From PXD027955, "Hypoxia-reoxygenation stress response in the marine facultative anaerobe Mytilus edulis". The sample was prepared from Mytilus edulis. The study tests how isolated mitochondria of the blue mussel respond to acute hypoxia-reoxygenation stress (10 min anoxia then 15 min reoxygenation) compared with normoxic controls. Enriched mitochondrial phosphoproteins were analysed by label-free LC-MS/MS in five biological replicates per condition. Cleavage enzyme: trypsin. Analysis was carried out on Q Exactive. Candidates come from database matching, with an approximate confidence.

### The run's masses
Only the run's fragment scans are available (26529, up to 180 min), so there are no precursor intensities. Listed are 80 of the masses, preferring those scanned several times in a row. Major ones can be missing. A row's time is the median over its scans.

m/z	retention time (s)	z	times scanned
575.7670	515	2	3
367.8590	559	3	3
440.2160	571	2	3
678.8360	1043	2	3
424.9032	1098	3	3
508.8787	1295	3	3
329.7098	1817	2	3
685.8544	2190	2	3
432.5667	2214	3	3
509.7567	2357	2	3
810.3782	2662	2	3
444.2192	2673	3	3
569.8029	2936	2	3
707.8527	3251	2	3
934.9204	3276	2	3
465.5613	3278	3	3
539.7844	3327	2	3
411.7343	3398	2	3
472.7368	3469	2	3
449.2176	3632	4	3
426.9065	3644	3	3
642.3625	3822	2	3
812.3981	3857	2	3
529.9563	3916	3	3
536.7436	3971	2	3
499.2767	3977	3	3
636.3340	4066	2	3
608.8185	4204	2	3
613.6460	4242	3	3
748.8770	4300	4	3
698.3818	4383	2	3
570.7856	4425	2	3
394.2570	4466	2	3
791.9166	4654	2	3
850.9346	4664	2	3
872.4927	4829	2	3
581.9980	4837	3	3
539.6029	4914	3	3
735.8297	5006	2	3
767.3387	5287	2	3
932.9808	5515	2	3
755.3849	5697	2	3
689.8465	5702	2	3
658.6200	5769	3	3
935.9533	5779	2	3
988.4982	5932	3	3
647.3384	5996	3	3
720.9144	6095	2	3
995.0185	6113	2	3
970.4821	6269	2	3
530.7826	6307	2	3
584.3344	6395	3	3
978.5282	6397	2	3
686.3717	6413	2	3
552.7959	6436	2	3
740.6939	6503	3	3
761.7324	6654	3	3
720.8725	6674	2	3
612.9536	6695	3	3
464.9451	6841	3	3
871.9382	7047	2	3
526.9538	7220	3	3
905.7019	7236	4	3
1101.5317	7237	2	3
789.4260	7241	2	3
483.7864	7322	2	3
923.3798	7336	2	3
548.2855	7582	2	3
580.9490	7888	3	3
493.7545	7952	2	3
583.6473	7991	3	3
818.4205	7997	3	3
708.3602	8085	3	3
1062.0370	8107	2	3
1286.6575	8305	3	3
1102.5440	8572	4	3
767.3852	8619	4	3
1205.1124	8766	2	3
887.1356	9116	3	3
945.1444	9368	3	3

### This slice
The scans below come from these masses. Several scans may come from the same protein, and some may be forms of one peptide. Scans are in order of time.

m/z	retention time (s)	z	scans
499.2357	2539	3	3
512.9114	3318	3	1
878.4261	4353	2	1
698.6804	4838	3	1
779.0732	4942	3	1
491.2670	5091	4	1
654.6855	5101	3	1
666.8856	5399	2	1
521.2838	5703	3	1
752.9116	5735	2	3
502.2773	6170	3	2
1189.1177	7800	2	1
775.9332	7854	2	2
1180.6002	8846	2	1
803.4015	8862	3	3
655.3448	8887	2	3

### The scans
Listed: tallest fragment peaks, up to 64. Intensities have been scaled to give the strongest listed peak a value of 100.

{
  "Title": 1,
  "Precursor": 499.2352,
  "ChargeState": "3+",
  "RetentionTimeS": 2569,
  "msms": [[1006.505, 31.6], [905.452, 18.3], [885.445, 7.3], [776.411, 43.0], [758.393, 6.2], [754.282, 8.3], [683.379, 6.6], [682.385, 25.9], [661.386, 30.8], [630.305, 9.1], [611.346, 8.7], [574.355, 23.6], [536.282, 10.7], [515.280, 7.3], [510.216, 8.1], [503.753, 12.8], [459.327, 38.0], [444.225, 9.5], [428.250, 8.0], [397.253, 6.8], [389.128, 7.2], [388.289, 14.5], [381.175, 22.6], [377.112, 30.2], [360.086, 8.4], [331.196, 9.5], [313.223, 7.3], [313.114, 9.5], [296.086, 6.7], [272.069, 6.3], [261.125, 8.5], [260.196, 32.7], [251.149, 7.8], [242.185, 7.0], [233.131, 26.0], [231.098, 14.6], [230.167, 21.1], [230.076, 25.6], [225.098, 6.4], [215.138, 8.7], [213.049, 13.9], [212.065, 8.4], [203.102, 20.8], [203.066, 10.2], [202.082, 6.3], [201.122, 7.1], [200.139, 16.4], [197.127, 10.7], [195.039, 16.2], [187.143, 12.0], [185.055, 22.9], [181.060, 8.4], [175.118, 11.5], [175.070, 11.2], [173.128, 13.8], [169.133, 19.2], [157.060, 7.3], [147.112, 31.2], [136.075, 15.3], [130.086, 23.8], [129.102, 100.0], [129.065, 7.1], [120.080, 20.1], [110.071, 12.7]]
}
Rank 1: DNM[Oxidation]ITEDSDAKLK
Confidence: 99%
Assignments: y1 147.112, y2 260.196, y3 388.289, y4 459.327, y4^2 230.167, y5 574.355, y6 661.386, y6^2 331.196, y7 776.411, y8 905.452, y9 1006.505, y9^2 503.753, b2 230.076, b3 377.112, y1-H2O 129.102, y1-NH3 130.086, y2-H2O 242.185, y7-H2O 758.393, y8-H2O^2 444.225, b2-H2O 212.065, b2-NH3 213.049, b3-CH4SO 313.114, b3-NH3 360.086, a2 202.082, DS-CO internal 175.070, DS-H2O internal 185.055, IT-CO internal 187.143, IT-H2O internal 197.127, AK internal 200.139, DS internal 203.066, TE-CO internal 203.102, IT internal 215.138, TE internal 231.098, M[Oxidation]I-CO internal 233.131, M[Oxidation]I internal 261.125, AKL internal 313.223, DSDA internal 389.128, DAKL internal 428.250

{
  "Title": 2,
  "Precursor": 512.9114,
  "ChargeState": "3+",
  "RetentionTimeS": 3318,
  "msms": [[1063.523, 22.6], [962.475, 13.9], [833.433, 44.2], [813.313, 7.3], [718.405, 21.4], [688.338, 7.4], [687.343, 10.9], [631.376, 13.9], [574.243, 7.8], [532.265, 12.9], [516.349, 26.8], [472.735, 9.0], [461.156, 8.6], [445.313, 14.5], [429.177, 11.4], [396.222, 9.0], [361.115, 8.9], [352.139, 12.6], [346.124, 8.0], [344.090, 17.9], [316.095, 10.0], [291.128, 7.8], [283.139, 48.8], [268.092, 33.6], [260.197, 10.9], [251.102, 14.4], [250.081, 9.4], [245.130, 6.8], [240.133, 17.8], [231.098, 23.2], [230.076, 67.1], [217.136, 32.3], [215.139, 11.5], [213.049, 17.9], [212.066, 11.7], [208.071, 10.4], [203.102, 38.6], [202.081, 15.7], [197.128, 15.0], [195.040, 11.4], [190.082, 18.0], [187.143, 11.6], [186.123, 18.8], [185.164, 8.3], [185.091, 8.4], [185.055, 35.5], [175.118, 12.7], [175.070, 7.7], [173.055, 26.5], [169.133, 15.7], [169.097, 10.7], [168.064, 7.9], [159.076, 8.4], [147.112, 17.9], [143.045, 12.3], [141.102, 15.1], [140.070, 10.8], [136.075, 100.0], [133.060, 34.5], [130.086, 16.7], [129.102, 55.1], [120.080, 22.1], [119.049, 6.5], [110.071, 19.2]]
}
Compared with scan 1, the neutral mass is about 41.03 Da heavier. Shared peaks include that scan's b2, y1 and y2.
Rank 1: DNMITEDSDAK[Carbamidomethyl]LK
Confidence: 90%
Assignments: y1 147.112, y2 260.197, y3 445.313, y4 516.349, y5 631.376, y6 718.405, y7 833.433, y8 962.475, y9 1063.523, y9^2 532.265, b2 230.076, b3 361.115, y1-H2O 129.102, y1-NH3 130.086, y8-H2O^2 472.735, b2-H2O 212.066, b2-NH3 213.049, b3-NH3 344.090, a2 202.081, TED internal 346.124

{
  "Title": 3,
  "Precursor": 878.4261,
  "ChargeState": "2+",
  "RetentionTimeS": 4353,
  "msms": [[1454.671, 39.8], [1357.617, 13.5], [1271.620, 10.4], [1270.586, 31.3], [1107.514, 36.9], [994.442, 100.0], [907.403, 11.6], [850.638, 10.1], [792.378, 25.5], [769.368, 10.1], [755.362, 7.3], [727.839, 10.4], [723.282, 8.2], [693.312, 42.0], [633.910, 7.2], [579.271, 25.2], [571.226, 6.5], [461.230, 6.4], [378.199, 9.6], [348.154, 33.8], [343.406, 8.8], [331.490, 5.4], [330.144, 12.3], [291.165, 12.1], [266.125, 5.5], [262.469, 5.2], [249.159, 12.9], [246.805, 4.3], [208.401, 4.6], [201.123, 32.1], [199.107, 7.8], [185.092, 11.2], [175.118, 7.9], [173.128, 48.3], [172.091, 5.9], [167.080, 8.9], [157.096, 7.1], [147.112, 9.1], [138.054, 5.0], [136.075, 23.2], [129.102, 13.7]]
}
Rank 1: SLTPSYLSDVNSNSSGK
Confidence: 99%
Assignments: y1 147.112, y3 291.165, y4 378.199, y6 579.271, y7 693.312, y8 792.378, y9 907.403, y10 994.442, y11 1107.514, y12 1270.586, y13 1357.617, y14 1454.671, y14^2 727.839, b2 201.123, y1-H2O 129.102, a2 173.128, PS-CO internal 157.096, PS-H2O internal 167.080, PS internal 185.092, TP internal 199.107, PSY-H2O internal 330.144, PSY internal 348.154, imm(Y) 136.075

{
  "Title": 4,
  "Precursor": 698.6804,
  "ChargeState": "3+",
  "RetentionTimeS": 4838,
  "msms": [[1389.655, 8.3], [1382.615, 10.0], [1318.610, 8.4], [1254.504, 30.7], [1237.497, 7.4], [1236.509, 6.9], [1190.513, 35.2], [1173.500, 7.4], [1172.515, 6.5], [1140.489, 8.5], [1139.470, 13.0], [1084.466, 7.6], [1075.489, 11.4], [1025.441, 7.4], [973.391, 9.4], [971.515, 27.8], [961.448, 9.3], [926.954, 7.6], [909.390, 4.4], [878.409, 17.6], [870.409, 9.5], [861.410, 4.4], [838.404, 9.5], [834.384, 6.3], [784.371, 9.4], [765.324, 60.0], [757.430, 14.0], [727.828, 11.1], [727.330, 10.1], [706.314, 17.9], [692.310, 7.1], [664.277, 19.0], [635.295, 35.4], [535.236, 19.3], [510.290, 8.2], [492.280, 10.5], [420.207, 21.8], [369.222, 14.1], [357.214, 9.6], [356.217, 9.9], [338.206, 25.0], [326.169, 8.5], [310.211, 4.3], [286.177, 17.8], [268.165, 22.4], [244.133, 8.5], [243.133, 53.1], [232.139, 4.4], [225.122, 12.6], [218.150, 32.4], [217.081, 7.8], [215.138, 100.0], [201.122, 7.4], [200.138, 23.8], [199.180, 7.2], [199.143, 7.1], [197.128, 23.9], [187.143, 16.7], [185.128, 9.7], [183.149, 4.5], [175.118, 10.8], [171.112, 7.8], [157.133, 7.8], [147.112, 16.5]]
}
Rank 1: ELLATIAKDNM[Oxidation]ITEDSDAK
Confidence: 99%
Assignments: y1 147.112, y2 218.150, y4 420.207, y5 535.236, y6 664.277, y7 765.324, y8 878.409, y9 1025.441, y11 1254.504, y12 1382.615, y13^2 727.330, y15^2 834.384, b2 243.133, b3 356.217, y2-H2O 200.138, y2-NH3 201.122, y9-CH4SO 961.448, y10-CH4SO 1075.489, y11-CH4SO 1190.513, y11-H2O 1236.509, y11-NH3 1237.497, y12-CH4SO 1318.610, b2-H2O 225.122, b3-H2O 338.206, b5-H2O 510.290, a2 215.138, LA-CO internal 157.133, LA internal 185.128, LAT-H2O internal 268.165, LAT internal 286.177, ATIA internal 357.214, y13^2+i 727.828

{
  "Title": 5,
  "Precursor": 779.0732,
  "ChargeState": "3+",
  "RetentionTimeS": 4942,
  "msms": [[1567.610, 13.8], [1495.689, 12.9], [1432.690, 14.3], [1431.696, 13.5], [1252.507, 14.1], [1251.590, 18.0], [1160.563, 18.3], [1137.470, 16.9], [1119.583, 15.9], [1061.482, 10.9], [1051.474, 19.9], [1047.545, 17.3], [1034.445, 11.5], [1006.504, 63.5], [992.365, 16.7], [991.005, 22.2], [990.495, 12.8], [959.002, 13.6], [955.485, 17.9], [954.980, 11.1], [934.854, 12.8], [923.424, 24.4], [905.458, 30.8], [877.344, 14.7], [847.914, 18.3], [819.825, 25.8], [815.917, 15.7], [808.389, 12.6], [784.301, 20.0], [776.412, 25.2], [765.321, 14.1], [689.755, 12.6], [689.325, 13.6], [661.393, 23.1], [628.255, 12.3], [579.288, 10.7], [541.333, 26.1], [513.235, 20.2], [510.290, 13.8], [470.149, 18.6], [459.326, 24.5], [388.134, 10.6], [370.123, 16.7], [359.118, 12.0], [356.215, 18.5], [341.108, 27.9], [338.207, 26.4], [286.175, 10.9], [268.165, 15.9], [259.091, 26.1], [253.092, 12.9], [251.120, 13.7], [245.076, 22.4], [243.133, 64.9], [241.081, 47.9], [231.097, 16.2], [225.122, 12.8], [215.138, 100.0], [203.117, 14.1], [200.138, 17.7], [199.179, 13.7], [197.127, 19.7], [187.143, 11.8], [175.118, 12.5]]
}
Against scan 4, this peptide measures about 241.18 Da heavier. The peaks in common include scan 4's b2 and b3. Moved by the same mass: scan 4's y2 to 459.326 (y4 here), y4 to 661.393 (y6 here), y5 to 776.412 (y7 here), y6 to 905.458 (y8 here), y7 to 1006.504 (y9 here).
Rank 1: ELLATIAKDNM[Oxidation]ITEDSDAKLK
Confidence: 99%
Assignments: y4 459.326, y6 661.393, y7 776.412, y8 905.458, y9 1006.504, y10 1119.583, y13 1495.689, y15^2 847.914, y17^2 954.980, y18^2 990.495, b2 243.133, b3 356.215, y13-CH4SO 1431.696, y15-CH4SO^2 815.917, b2-H2O 225.122, b3-H2O 338.207, b5-H2O 510.290, a2 215.138, LAT-H2O internal 268.165, LAT internal 286.175, y17^2+i 955.485, y18^2+i 991.005, y13-CH4SO+i 1432.690

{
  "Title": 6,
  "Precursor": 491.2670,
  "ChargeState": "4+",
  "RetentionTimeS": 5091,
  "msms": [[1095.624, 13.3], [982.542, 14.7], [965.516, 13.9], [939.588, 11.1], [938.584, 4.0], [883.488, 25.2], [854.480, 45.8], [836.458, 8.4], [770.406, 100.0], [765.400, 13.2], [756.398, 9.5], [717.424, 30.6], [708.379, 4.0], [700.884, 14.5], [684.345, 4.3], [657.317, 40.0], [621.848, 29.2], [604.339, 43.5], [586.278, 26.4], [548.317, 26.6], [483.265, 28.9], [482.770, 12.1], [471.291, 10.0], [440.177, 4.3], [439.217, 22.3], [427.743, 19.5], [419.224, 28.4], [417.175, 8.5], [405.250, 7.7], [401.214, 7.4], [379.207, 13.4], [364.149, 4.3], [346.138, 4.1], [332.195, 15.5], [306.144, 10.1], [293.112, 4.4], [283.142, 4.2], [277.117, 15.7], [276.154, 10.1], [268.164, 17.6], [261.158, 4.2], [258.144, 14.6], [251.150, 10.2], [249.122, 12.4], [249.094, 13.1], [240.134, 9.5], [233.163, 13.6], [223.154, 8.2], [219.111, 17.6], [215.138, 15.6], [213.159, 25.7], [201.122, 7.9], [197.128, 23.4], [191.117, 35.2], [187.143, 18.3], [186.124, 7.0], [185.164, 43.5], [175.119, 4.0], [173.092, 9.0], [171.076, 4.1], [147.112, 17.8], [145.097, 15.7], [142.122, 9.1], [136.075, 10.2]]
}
Rank 1: ITAFESAFLQHIK[Carbamidomethyl]GSQK
Confidence: 75%
Competing matches: none of these (confidence 25%)
Assignments: y1 147.112, y4 419.224, y5 604.339, y6 717.424, y7 854.480, y7^2 427.743, y8 982.542, y9 1095.624, y9^2 548.317, y10^2 621.848, y12^2 700.884, y13^2 765.400, b2 215.138, y2-NH3 258.144, y3-NH3^2 173.092, y4-H2O 401.214, y8-NH3 965.516, y8-H2O^2 482.770, y8-NH3^2 483.265, y13-H2O^2 756.398, b2-H2O 197.128, b3-H2O 268.164, a2 187.143, AF-CO internal 191.117, AF internal 219.111, HI-CO internal 223.154, FL-CO internal 233.163, FE-CO internal 249.122, HI internal 251.150, FL internal 261.158, FE internal 277.117, SAF internal 306.144, AFL internal 332.195, FES-H2O internal 346.138, FES internal 364.149, LQH internal 379.207

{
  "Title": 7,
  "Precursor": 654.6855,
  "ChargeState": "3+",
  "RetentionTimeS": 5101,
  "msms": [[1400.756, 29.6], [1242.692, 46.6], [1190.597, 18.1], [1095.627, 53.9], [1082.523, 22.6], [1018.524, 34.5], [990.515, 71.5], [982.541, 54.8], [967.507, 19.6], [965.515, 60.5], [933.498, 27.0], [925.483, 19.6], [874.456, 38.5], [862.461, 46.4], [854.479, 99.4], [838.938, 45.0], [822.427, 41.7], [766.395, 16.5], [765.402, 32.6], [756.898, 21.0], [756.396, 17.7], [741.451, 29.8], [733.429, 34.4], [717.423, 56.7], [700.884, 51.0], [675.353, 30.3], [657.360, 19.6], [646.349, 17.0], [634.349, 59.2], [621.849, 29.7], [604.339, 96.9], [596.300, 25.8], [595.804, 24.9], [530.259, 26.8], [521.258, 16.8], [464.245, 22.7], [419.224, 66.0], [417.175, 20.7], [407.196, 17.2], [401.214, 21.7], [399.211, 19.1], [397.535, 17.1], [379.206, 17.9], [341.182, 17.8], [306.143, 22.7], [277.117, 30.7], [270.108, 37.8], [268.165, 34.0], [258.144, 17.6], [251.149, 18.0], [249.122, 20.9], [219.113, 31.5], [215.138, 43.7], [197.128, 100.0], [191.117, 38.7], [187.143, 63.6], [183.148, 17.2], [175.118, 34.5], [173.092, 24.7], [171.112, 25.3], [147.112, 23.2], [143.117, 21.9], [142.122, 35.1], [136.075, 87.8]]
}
Rank 1: ITAFESAFLQHIK[Carbamidomethyl]GSQK
Confidence: 75%
Competing matches: none of these (confidence 25%)
Assignments: y1 147.112, y4 419.224, y5 604.339, y6 717.423, y7 854.479, y8 982.541, y9 1095.627, y10 1242.692, y10^2 621.849, y12 1400.756, y12^2 700.884, y13^2 765.402, y14^2 838.938, y15^2 874.456, b2 215.138, y2-NH3 258.144, y3-NH3^2 173.092, y4-H2O 401.214, y8-NH3 965.515, y13-H2O^2 756.396, y13-NH3^2 756.898, b2-H2O 197.128, b3-H2O 268.165, a2 187.143, AF-CO internal 191.117, AF internal 219.113, FE-CO internal 249.122, HI internal 251.149, FE internal 277.117, SAF internal 306.143, LQH internal 379.206

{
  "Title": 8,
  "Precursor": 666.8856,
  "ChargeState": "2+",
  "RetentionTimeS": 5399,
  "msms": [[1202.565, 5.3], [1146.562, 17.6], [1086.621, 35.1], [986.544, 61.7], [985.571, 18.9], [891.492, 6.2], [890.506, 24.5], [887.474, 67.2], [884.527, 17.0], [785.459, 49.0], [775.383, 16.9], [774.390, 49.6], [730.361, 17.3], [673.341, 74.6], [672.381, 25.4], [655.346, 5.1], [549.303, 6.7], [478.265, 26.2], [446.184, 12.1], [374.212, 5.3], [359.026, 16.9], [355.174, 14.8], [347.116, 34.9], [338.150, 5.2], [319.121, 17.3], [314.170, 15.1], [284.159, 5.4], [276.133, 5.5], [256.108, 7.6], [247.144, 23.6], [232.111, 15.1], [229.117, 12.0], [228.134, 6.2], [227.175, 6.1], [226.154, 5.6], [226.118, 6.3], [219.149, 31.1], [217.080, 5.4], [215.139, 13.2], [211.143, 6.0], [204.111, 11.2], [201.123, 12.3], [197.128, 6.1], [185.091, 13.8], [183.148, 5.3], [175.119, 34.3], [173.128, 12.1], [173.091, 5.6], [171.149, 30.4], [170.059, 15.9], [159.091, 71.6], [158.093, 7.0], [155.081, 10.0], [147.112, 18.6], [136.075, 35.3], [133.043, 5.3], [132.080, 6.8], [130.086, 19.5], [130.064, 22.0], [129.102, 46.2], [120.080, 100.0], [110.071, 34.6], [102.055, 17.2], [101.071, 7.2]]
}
Rank 1: FVTTVLNIAAQR
Confidence: 99%
Assignments: y1 175.119, y3 374.212, y6 672.381, y7 785.459, y8 884.527, y9 985.571, y10 1086.621, b2 247.144, y1-NH3 158.093, y6-NH3 655.346, a2 219.149, imm(Q) 101.071, imm(F) 120.080

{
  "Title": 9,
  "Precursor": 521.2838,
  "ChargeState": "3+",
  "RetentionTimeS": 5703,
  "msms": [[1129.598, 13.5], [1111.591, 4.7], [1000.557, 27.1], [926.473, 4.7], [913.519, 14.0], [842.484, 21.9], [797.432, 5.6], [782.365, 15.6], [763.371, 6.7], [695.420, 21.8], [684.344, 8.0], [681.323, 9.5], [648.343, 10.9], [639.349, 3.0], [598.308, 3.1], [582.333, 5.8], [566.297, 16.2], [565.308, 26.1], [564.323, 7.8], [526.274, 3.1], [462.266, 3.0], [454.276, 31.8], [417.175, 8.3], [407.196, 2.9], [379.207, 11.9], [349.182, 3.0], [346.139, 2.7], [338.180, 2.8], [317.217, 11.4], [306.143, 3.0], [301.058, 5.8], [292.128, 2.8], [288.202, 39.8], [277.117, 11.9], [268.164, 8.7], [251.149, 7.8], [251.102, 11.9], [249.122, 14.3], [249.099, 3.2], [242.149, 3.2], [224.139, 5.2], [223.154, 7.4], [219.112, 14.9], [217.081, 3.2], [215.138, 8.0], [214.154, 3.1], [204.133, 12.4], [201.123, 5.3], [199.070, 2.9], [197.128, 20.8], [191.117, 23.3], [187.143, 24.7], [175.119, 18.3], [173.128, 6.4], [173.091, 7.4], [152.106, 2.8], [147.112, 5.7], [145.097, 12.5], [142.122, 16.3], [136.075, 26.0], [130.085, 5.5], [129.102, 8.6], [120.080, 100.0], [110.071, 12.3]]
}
Rank 1: ITAFESAFLQH[Carbamidomethyl]IK
Confidence: 40%
Competing matches: ITAFESAFLQHIK[Carbamidomethyl] (confidence 10%); none of these (confidence 50%)
Assignments for the leading candidate: y1 147.112, y3 454.276, y4 582.333, y5 695.420, y6 842.484, y7 913.519, y8 1000.557, y9 1129.598, y9^2 565.308, b2 215.138, y1-H2O 129.102, y1-NH3 130.085, y4-H2O 564.323, y9-H2O 1111.591, b2-H2O 197.128, b3-H2O 268.164, a2 187.143, TA-CO internal 145.097, TA internal 173.091, AF-CO internal 191.117, ES-H2O internal 199.070, LQ-CO internal 214.154, ES internal 217.081, AF internal 219.112, LQ internal 242.149, FE-CO internal 249.122, FE internal 277.117, SAF internal 306.143, imm(H) 110.071, imm(F) 120.080

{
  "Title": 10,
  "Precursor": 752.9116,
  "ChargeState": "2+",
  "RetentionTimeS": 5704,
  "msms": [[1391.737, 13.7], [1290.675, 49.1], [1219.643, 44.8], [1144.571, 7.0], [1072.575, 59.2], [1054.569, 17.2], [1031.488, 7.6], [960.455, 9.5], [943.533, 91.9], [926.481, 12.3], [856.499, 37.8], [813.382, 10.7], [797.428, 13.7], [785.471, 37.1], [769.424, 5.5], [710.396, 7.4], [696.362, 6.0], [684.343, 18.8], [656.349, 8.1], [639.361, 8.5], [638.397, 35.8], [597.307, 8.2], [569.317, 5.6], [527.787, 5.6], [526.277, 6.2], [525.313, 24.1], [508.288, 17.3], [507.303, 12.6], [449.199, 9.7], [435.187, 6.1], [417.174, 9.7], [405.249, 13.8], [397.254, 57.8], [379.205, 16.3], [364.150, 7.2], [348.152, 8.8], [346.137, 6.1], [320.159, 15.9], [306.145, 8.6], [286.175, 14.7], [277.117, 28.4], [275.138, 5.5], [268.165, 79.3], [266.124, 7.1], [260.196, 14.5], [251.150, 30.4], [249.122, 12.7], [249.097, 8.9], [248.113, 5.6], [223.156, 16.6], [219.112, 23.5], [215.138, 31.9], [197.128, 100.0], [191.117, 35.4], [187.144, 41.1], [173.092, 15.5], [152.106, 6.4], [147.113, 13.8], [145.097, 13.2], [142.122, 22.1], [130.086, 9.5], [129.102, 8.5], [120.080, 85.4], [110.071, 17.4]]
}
Rank 1: ITAFESAFLQHIK
Confidence: 99%
Assignments: y1 147.113, y2 260.196, y3 397.254, y4 525.313, y5 638.397, y6 785.471, y7 856.499, y8 943.533, y9 1072.575, y10 1219.643, y11 1290.675, y12 1391.737, y12^2 696.362, b2 215.138, b3 286.175, y1-H2O 129.102, y1-NH3 130.086, y4-H2O 507.303, y4-NH3 508.288, y9-H2O 1054.569, y9-H2O^2 527.787, b2-H2O 197.128, b3-H2O 268.165, a2 187.144, TA-CO internal 145.097, TA internal 173.092, AF-CO internal 191.117, AF internal 219.112, HI-CO internal 223.156, FE-CO internal 249.122, HI internal 251.150, QH internal 266.124, FE internal 277.117, SAF internal 306.145, TAF internal 320.159, FES-H2O internal 346.137, AFE internal 348.152, FES internal 364.150, LQH internal 379.205, AFES internal 435.187, TAFE internal 449.199, FLQH internal 526.277, imm(H) 110.071, imm(F) 120.080

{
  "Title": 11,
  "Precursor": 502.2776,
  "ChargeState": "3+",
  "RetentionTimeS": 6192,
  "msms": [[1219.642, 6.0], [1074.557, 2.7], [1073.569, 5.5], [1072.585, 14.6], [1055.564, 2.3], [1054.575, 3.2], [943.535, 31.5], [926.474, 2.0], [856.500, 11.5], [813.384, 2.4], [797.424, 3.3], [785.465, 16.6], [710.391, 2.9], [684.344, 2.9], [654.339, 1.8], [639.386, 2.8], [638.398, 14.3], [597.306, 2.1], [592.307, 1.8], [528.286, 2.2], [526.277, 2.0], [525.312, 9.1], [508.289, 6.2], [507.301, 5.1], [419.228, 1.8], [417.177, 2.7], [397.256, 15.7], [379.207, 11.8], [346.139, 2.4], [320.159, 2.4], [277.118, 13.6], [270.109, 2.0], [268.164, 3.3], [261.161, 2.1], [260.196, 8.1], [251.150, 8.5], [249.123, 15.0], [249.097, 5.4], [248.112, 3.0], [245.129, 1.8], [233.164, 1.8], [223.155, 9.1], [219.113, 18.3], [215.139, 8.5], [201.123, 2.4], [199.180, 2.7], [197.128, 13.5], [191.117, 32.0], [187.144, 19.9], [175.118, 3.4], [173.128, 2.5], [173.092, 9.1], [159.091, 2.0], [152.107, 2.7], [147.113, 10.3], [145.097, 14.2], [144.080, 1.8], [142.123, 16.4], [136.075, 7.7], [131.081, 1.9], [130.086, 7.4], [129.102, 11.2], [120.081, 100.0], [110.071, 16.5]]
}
The same neutral mass as scan 10, in a different charge state, but 8 min later. Shared peaks include that scan's y3, y4, y5, y6, y7, y8, y9 and y10.
Rank 1: ITAFESAFLQHIK
Confidence: 99%
Assignments: y1 147.113, y2 260.196, y3 397.256, y4 525.312, y5 638.398, y6 785.465, y7 856.500, y8 943.535, y9 1072.585, y10 1219.642, b2 215.139, y1-H2O 129.102, y1-NH3 130.086, y4-H2O 507.301, y4-NH3 508.289, y9-H2O 1054.575, b2-H2O 197.128, b3-H2O 268.164, a2 187.144, TA-CO internal 145.097, TA internal 173.092, AF-CO internal 191.117, AF internal 219.113, HI-CO internal 223.155, FL-CO internal 233.164, FE-CO internal 249.123, HI internal 251.150, FL internal 261.161, FE internal 277.118, TAF internal 320.159, LQH internal 379.207, SAFL internal 419.228, FLQH internal 526.277, imm(H) 110.071, imm(F) 120.081

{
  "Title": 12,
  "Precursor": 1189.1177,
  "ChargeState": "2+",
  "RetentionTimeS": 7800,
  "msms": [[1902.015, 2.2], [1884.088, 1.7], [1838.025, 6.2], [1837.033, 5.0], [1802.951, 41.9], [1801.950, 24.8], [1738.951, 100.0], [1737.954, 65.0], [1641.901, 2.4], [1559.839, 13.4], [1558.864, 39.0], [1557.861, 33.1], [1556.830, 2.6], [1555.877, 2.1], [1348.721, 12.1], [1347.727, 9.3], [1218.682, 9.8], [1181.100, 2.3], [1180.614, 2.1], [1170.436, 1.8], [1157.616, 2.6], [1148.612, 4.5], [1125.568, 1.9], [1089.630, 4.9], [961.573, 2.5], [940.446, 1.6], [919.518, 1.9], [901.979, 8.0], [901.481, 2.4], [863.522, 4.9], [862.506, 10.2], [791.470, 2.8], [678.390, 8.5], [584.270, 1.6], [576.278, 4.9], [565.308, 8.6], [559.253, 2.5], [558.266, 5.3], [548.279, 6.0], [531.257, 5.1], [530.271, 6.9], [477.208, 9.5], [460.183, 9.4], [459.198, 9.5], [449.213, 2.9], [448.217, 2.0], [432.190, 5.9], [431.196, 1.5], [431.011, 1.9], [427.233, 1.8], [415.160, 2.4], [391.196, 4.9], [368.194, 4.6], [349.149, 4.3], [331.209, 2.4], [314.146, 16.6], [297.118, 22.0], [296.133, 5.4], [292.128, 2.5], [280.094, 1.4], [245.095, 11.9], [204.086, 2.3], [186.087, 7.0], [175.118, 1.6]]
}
Rank 1: QGQYVPM[Oxidation]PIEEQVAIIYAGVR
Confidence: 99%
Assignments: y1 175.118, y3 331.209, y5 565.308, y6 678.390, y7 791.470, y8 862.506, y9 961.573, y10 1089.630, y11 1218.682, y12 1347.727, y14 1557.861, y16 1801.950, y16^2 901.481, b2 186.087, b3 314.146, b4 477.208, b5 576.278, y5-NH3 548.279, y16-CH4SO 1737.954, b3-H2O 296.133, b3-NH3 297.118, b4-H2O 459.198, b4-NH3 460.183, b5-H2O 558.266, b5-NH3 559.253, a4 449.213, YAG internal 292.128, GQY internal 349.149, QYV internal 391.196, GQYV internal 448.217, PM[Oxidation]PIE internal 584.270, y12+i 1348.721, y14+i 1558.864, y16-CH4SO+i 1738.951, y16+i 1802.951

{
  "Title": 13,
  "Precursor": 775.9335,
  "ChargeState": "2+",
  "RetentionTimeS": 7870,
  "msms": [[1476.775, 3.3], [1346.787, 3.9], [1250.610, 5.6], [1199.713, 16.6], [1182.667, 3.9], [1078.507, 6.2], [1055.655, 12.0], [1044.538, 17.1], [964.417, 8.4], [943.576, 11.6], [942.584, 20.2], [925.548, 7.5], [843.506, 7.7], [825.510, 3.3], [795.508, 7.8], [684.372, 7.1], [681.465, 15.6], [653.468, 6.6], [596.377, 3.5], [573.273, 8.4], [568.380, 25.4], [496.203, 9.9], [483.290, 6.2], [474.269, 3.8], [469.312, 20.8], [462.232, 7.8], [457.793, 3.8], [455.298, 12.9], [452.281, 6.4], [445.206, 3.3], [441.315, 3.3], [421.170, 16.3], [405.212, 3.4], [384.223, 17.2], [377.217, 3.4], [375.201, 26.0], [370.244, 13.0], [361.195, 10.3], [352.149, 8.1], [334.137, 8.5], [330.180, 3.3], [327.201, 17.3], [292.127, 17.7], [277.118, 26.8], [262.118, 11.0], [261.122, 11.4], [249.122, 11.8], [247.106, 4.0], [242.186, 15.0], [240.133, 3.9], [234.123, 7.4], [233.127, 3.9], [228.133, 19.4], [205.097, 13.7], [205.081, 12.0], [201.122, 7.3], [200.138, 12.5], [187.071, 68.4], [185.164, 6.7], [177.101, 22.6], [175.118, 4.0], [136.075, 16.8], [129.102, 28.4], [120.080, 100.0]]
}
Rank 1: LKQVVLNFLSGFEG
Confidence: 99%
Assignments: y2 205.081, y3 352.149, y5 496.203, b2 242.186, b3 370.244, b4 469.312, b5 568.380, b6 681.465, b7 795.508, b8 942.584, b9 1055.655, b11 1199.713, b12 1346.787, y2-H2O 187.071, y3-H2O 334.137, b4-NH3 452.281, b8-NH3 925.548, a4 441.315, a6 653.468, GF-CO internal 177.101, QV-CO internal 200.138, LS internal 201.122, GF internal 205.097, QV internal 228.133, NF-CO internal 234.123, FE-CO internal 249.122, NF internal 262.118, FE internal 277.118, SGF internal 292.127, QVV internal 327.201, LNF internal 375.201, FLSG internal 405.212, SGFE internal 421.170, KQVV internal 455.298, NFLS internal 462.232, VLNF internal 474.269, imm(F) 120.080

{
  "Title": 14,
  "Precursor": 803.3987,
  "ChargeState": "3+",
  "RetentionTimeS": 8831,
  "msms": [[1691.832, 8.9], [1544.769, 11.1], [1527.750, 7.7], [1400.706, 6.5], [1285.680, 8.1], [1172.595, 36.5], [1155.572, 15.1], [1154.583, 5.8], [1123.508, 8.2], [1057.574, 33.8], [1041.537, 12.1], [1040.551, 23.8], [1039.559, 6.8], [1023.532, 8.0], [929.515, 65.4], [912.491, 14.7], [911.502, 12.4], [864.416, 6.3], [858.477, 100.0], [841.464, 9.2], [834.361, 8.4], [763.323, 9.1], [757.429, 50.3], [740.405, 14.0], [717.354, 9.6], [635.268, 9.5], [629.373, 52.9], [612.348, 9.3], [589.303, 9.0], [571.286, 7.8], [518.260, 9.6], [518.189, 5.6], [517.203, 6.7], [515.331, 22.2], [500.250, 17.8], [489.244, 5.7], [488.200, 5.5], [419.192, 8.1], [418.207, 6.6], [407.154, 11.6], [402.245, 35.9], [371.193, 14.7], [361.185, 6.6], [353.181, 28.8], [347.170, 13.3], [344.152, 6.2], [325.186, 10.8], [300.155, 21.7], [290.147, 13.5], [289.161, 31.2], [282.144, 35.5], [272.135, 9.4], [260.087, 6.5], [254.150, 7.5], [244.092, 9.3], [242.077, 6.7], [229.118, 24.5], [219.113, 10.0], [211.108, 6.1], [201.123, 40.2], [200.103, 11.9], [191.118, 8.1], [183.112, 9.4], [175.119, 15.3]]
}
Rank 1: EVAAFAQFGSDLDQATQNLLNR
Confidence: 99%
Assignments: y1 175.119, y2 289.161, y3 402.245, y4 515.331, y5 629.373, y6 757.429, y7 858.477, y8 929.515, y9 1057.574, y10 1172.595, y11 1285.680, y12 1400.706, y14 1544.769, y15 1691.832, b2 229.118, b3 300.155, b4 371.193, b5 518.260, b6 589.303, b7 717.354, b8 864.416, b11 1123.508, y2-NH3 272.135, y5-NH3 612.348, y6-NH3 740.405, y8-H2O 911.502, y8-NH3 912.491, y9-H2O 1039.559, y9-NH3 1040.551, y10-H2O 1154.583, y10-NH3 1155.572, y14-NH3 1527.750, b2-H2O 211.108, b3-H2O 282.144, b4-H2O 353.181, b5-H2O 500.250, b6-H2O 571.286, a2 201.123, AF-CO internal 191.118, AQ internal 200.103, AF internal 219.113, GSD-H2O internal 242.077, DQ internal 244.092, GSD internal 260.087, AAF internal 290.147, FAQ internal 347.170, AAFA internal 361.185, FGSD internal 407.154, AFAQ internal 418.207

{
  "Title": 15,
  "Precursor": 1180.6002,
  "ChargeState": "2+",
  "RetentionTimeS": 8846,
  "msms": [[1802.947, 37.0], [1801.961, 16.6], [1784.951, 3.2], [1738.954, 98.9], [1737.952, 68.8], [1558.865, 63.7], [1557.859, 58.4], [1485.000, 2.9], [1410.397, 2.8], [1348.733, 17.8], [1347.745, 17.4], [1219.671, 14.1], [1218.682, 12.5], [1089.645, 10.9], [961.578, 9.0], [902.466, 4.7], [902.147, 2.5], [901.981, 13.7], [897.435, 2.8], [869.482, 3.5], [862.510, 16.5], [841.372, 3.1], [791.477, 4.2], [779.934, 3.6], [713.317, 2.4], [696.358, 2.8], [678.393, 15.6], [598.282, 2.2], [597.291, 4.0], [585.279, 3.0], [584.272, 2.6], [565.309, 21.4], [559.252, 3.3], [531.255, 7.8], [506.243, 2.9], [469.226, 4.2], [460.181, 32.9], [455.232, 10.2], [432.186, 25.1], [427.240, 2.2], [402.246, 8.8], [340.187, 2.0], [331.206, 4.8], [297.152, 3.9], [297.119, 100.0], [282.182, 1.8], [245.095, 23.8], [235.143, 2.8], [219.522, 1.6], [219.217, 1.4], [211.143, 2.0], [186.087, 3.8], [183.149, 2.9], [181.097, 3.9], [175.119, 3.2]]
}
Compared with scan 12, this peptide measures about 17.03 Da lighter. Recurring here: that scan's y6, y7, y8, y9, y10, y11, y14 and y16. Moved by the same mass: that scan's b3 to 297.119, b4 to 460.181, b5 to 559.252.
Rank 1: [Gln->pyro-Glu]-QGQYVPM[Oxidation]PIEEQVAIIYAGVR
Confidence: 99%
Assignments: y1 175.119, y3 331.206, y4 402.246, y5 565.309, y6 678.393, y7 791.477, y8 862.510, y9 961.578, y10 1089.645, y11 1218.682, y14 1557.859, y16 1801.961, b3 297.119, b4 460.181, b5 559.252, y16-CH4SO 1737.952, a4 432.186, a5 531.255, PI-CO internal 183.149, GQ internal 186.087, PI internal 211.143, PM[Oxidation] internal 245.095, PIE internal 340.187, PM[Oxidation]PI internal 455.232, PIEE internal 469.226, PM[Oxidation]PIE internal 584.272, PIEEQ internal 597.291, PIEEQV internal 696.358, PM[Oxidation]PIEE internal 713.317, y14+i 1558.865, y16-CH4SO+i 1738.954

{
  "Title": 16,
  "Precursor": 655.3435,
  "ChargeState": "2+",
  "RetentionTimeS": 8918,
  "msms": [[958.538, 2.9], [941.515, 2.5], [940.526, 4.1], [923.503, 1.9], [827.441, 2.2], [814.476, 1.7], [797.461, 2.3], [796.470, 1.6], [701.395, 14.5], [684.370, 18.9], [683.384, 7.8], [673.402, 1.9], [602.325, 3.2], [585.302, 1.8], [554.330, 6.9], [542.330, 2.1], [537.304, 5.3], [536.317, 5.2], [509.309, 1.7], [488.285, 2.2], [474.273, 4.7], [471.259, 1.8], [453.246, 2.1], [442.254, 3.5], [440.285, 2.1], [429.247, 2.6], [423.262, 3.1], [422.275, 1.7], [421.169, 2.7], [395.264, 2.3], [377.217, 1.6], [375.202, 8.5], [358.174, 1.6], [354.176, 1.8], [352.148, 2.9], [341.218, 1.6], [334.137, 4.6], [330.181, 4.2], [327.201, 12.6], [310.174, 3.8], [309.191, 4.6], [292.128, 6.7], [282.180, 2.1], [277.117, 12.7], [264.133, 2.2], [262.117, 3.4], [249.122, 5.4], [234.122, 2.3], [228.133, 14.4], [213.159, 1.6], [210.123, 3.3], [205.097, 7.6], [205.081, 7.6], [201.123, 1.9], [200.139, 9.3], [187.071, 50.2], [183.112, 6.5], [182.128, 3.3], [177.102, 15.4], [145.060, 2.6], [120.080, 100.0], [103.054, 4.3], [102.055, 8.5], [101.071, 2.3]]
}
Against scan 13, this peptide measures about 241.18 Da lighter. Shared peaks include scan 13's y2 and y3. Shifted by that mass: that scan's b4 to 228.133 (b2 here), b5 to 327.201 (b3 here), b6 to 440.285 (b4 here), b7 to 554.330 (b5 here), b8 to 701.395 (b6 here).
Rank 1: QVVLNFLSGFEG
Confidence: 99%
Assignments: y2 205.081, y3 352.148, b2 228.133, b3 327.201, b4 440.285, b5 554.330, b6 701.395, b7 814.476, b9 958.538, y2-H2O 187.071, y3-H2O 334.137, b2-H2O 210.123, b3-H2O 309.191, b3-NH3 310.174, b4-H2O 422.275, b4-NH3 423.262, b5-H2O 536.317, b5-NH3 537.304, b6-H2O 683.384, b6-NH3 684.370, b7-H2O 796.470, b7-NH3 797.461, b9-H2O 940.526, b9-NH3 941.515, a1 101.071, a2 200.139, a6 673.402, SG internal 145.060, GF-CO internal 177.102, LS-H2O internal 183.112, LS internal 201.123, GF internal 205.097, VL internal 213.159, NF-CO internal 234.122, FE-CO internal 249.122, NF internal 262.117, FE internal 277.117, SGF internal 292.128, LNF internal 375.202, SGFE internal 421.169, VLNF internal 474.273, LNFL internal 488.285, imm(E) 102.055, imm(F) 120.080

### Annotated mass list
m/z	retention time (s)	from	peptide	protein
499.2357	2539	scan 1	DNM[Oxidation]ITEDSDAKLK	ATP synthase subunit alpha (A0A8S3UNN8)
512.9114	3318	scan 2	DNMITEDSDAK[Carbamidomethyl]LK	ATP synthase subunit alpha (A0A8S3UNN8)
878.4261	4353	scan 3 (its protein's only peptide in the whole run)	SLTPSYLSDVNSNSSGK	Phosphodiesterase (A0A8S3TX07) (rests on one peptide)
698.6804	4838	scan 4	ELLATIAKDNM[Oxidation]ITEDSDAK	ATP synthase subunit alpha (A0A8S3UNN8)
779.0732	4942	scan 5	ELLATIAKDNM[Oxidation]ITEDSDAKLK	ATP synthase subunit alpha (A0A8S3UNN8)
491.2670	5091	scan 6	ITAFESAFLQHIK[Carbamidomethyl]GSQK (uncertain)	ATP synthase subunit alpha (A0A8S3UNN8), if the peptide is right
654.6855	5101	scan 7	ITAFESAFLQHIK[Carbamidomethyl]GSQK (uncertain)	ATP synthase subunit alpha (A0A8S3UNN8), if the peptide is right
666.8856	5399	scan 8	FVTTVLNIAAQR	ADAMTS13 (A0A8S3V114)
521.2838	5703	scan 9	ITAFESAFLQH[Carbamidomethyl]IK (only a guess)	ATP synthase subunit alpha (A0A8S3UNN8), if the peptide is right
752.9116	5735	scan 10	ITAFESAFLQHIK	ATP synthase subunit alpha (A0A8S3UNN8)
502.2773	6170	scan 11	ITAFESAFLQHIK	ATP synthase subunit alpha (A0A8S3UNN8)
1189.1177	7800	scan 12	QGQYVPM[Oxidation]PIEEQVAIIYAGVR	ATP synthase subunit alpha (A0A8S3UNN8)
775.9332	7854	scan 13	LKQVVLNFLSGFEG	ATP synthase subunit alpha (A0A8S3UNN8)
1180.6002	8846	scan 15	[Gln->pyro-Glu]-QGQYVPM[Oxidation]PIEEQVAIIYAGVR	ATP synthase subunit alpha (A0A8S3UNN8)
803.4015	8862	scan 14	EVAAFAQFGSDLDQATQNLLNR	ATP synthase subunit alpha (A0A8S3UNN8)
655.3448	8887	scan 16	QVVLNFLSGFEG	ATP synthase subunit alpha (A0A8S3UNN8)

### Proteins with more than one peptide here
- Scans 1, 2, 4, 5, 10, 11, 12, 13, 14, 15 and 16: 8 peptides of ATP synthase subunit alpha (MEDL_55948, A0A8S3UNN8). These scans cover residues 441-462, 472-492, 503-515 and 520-552 of its 552 residues. Scans 6, 7 and 9 may belong here too.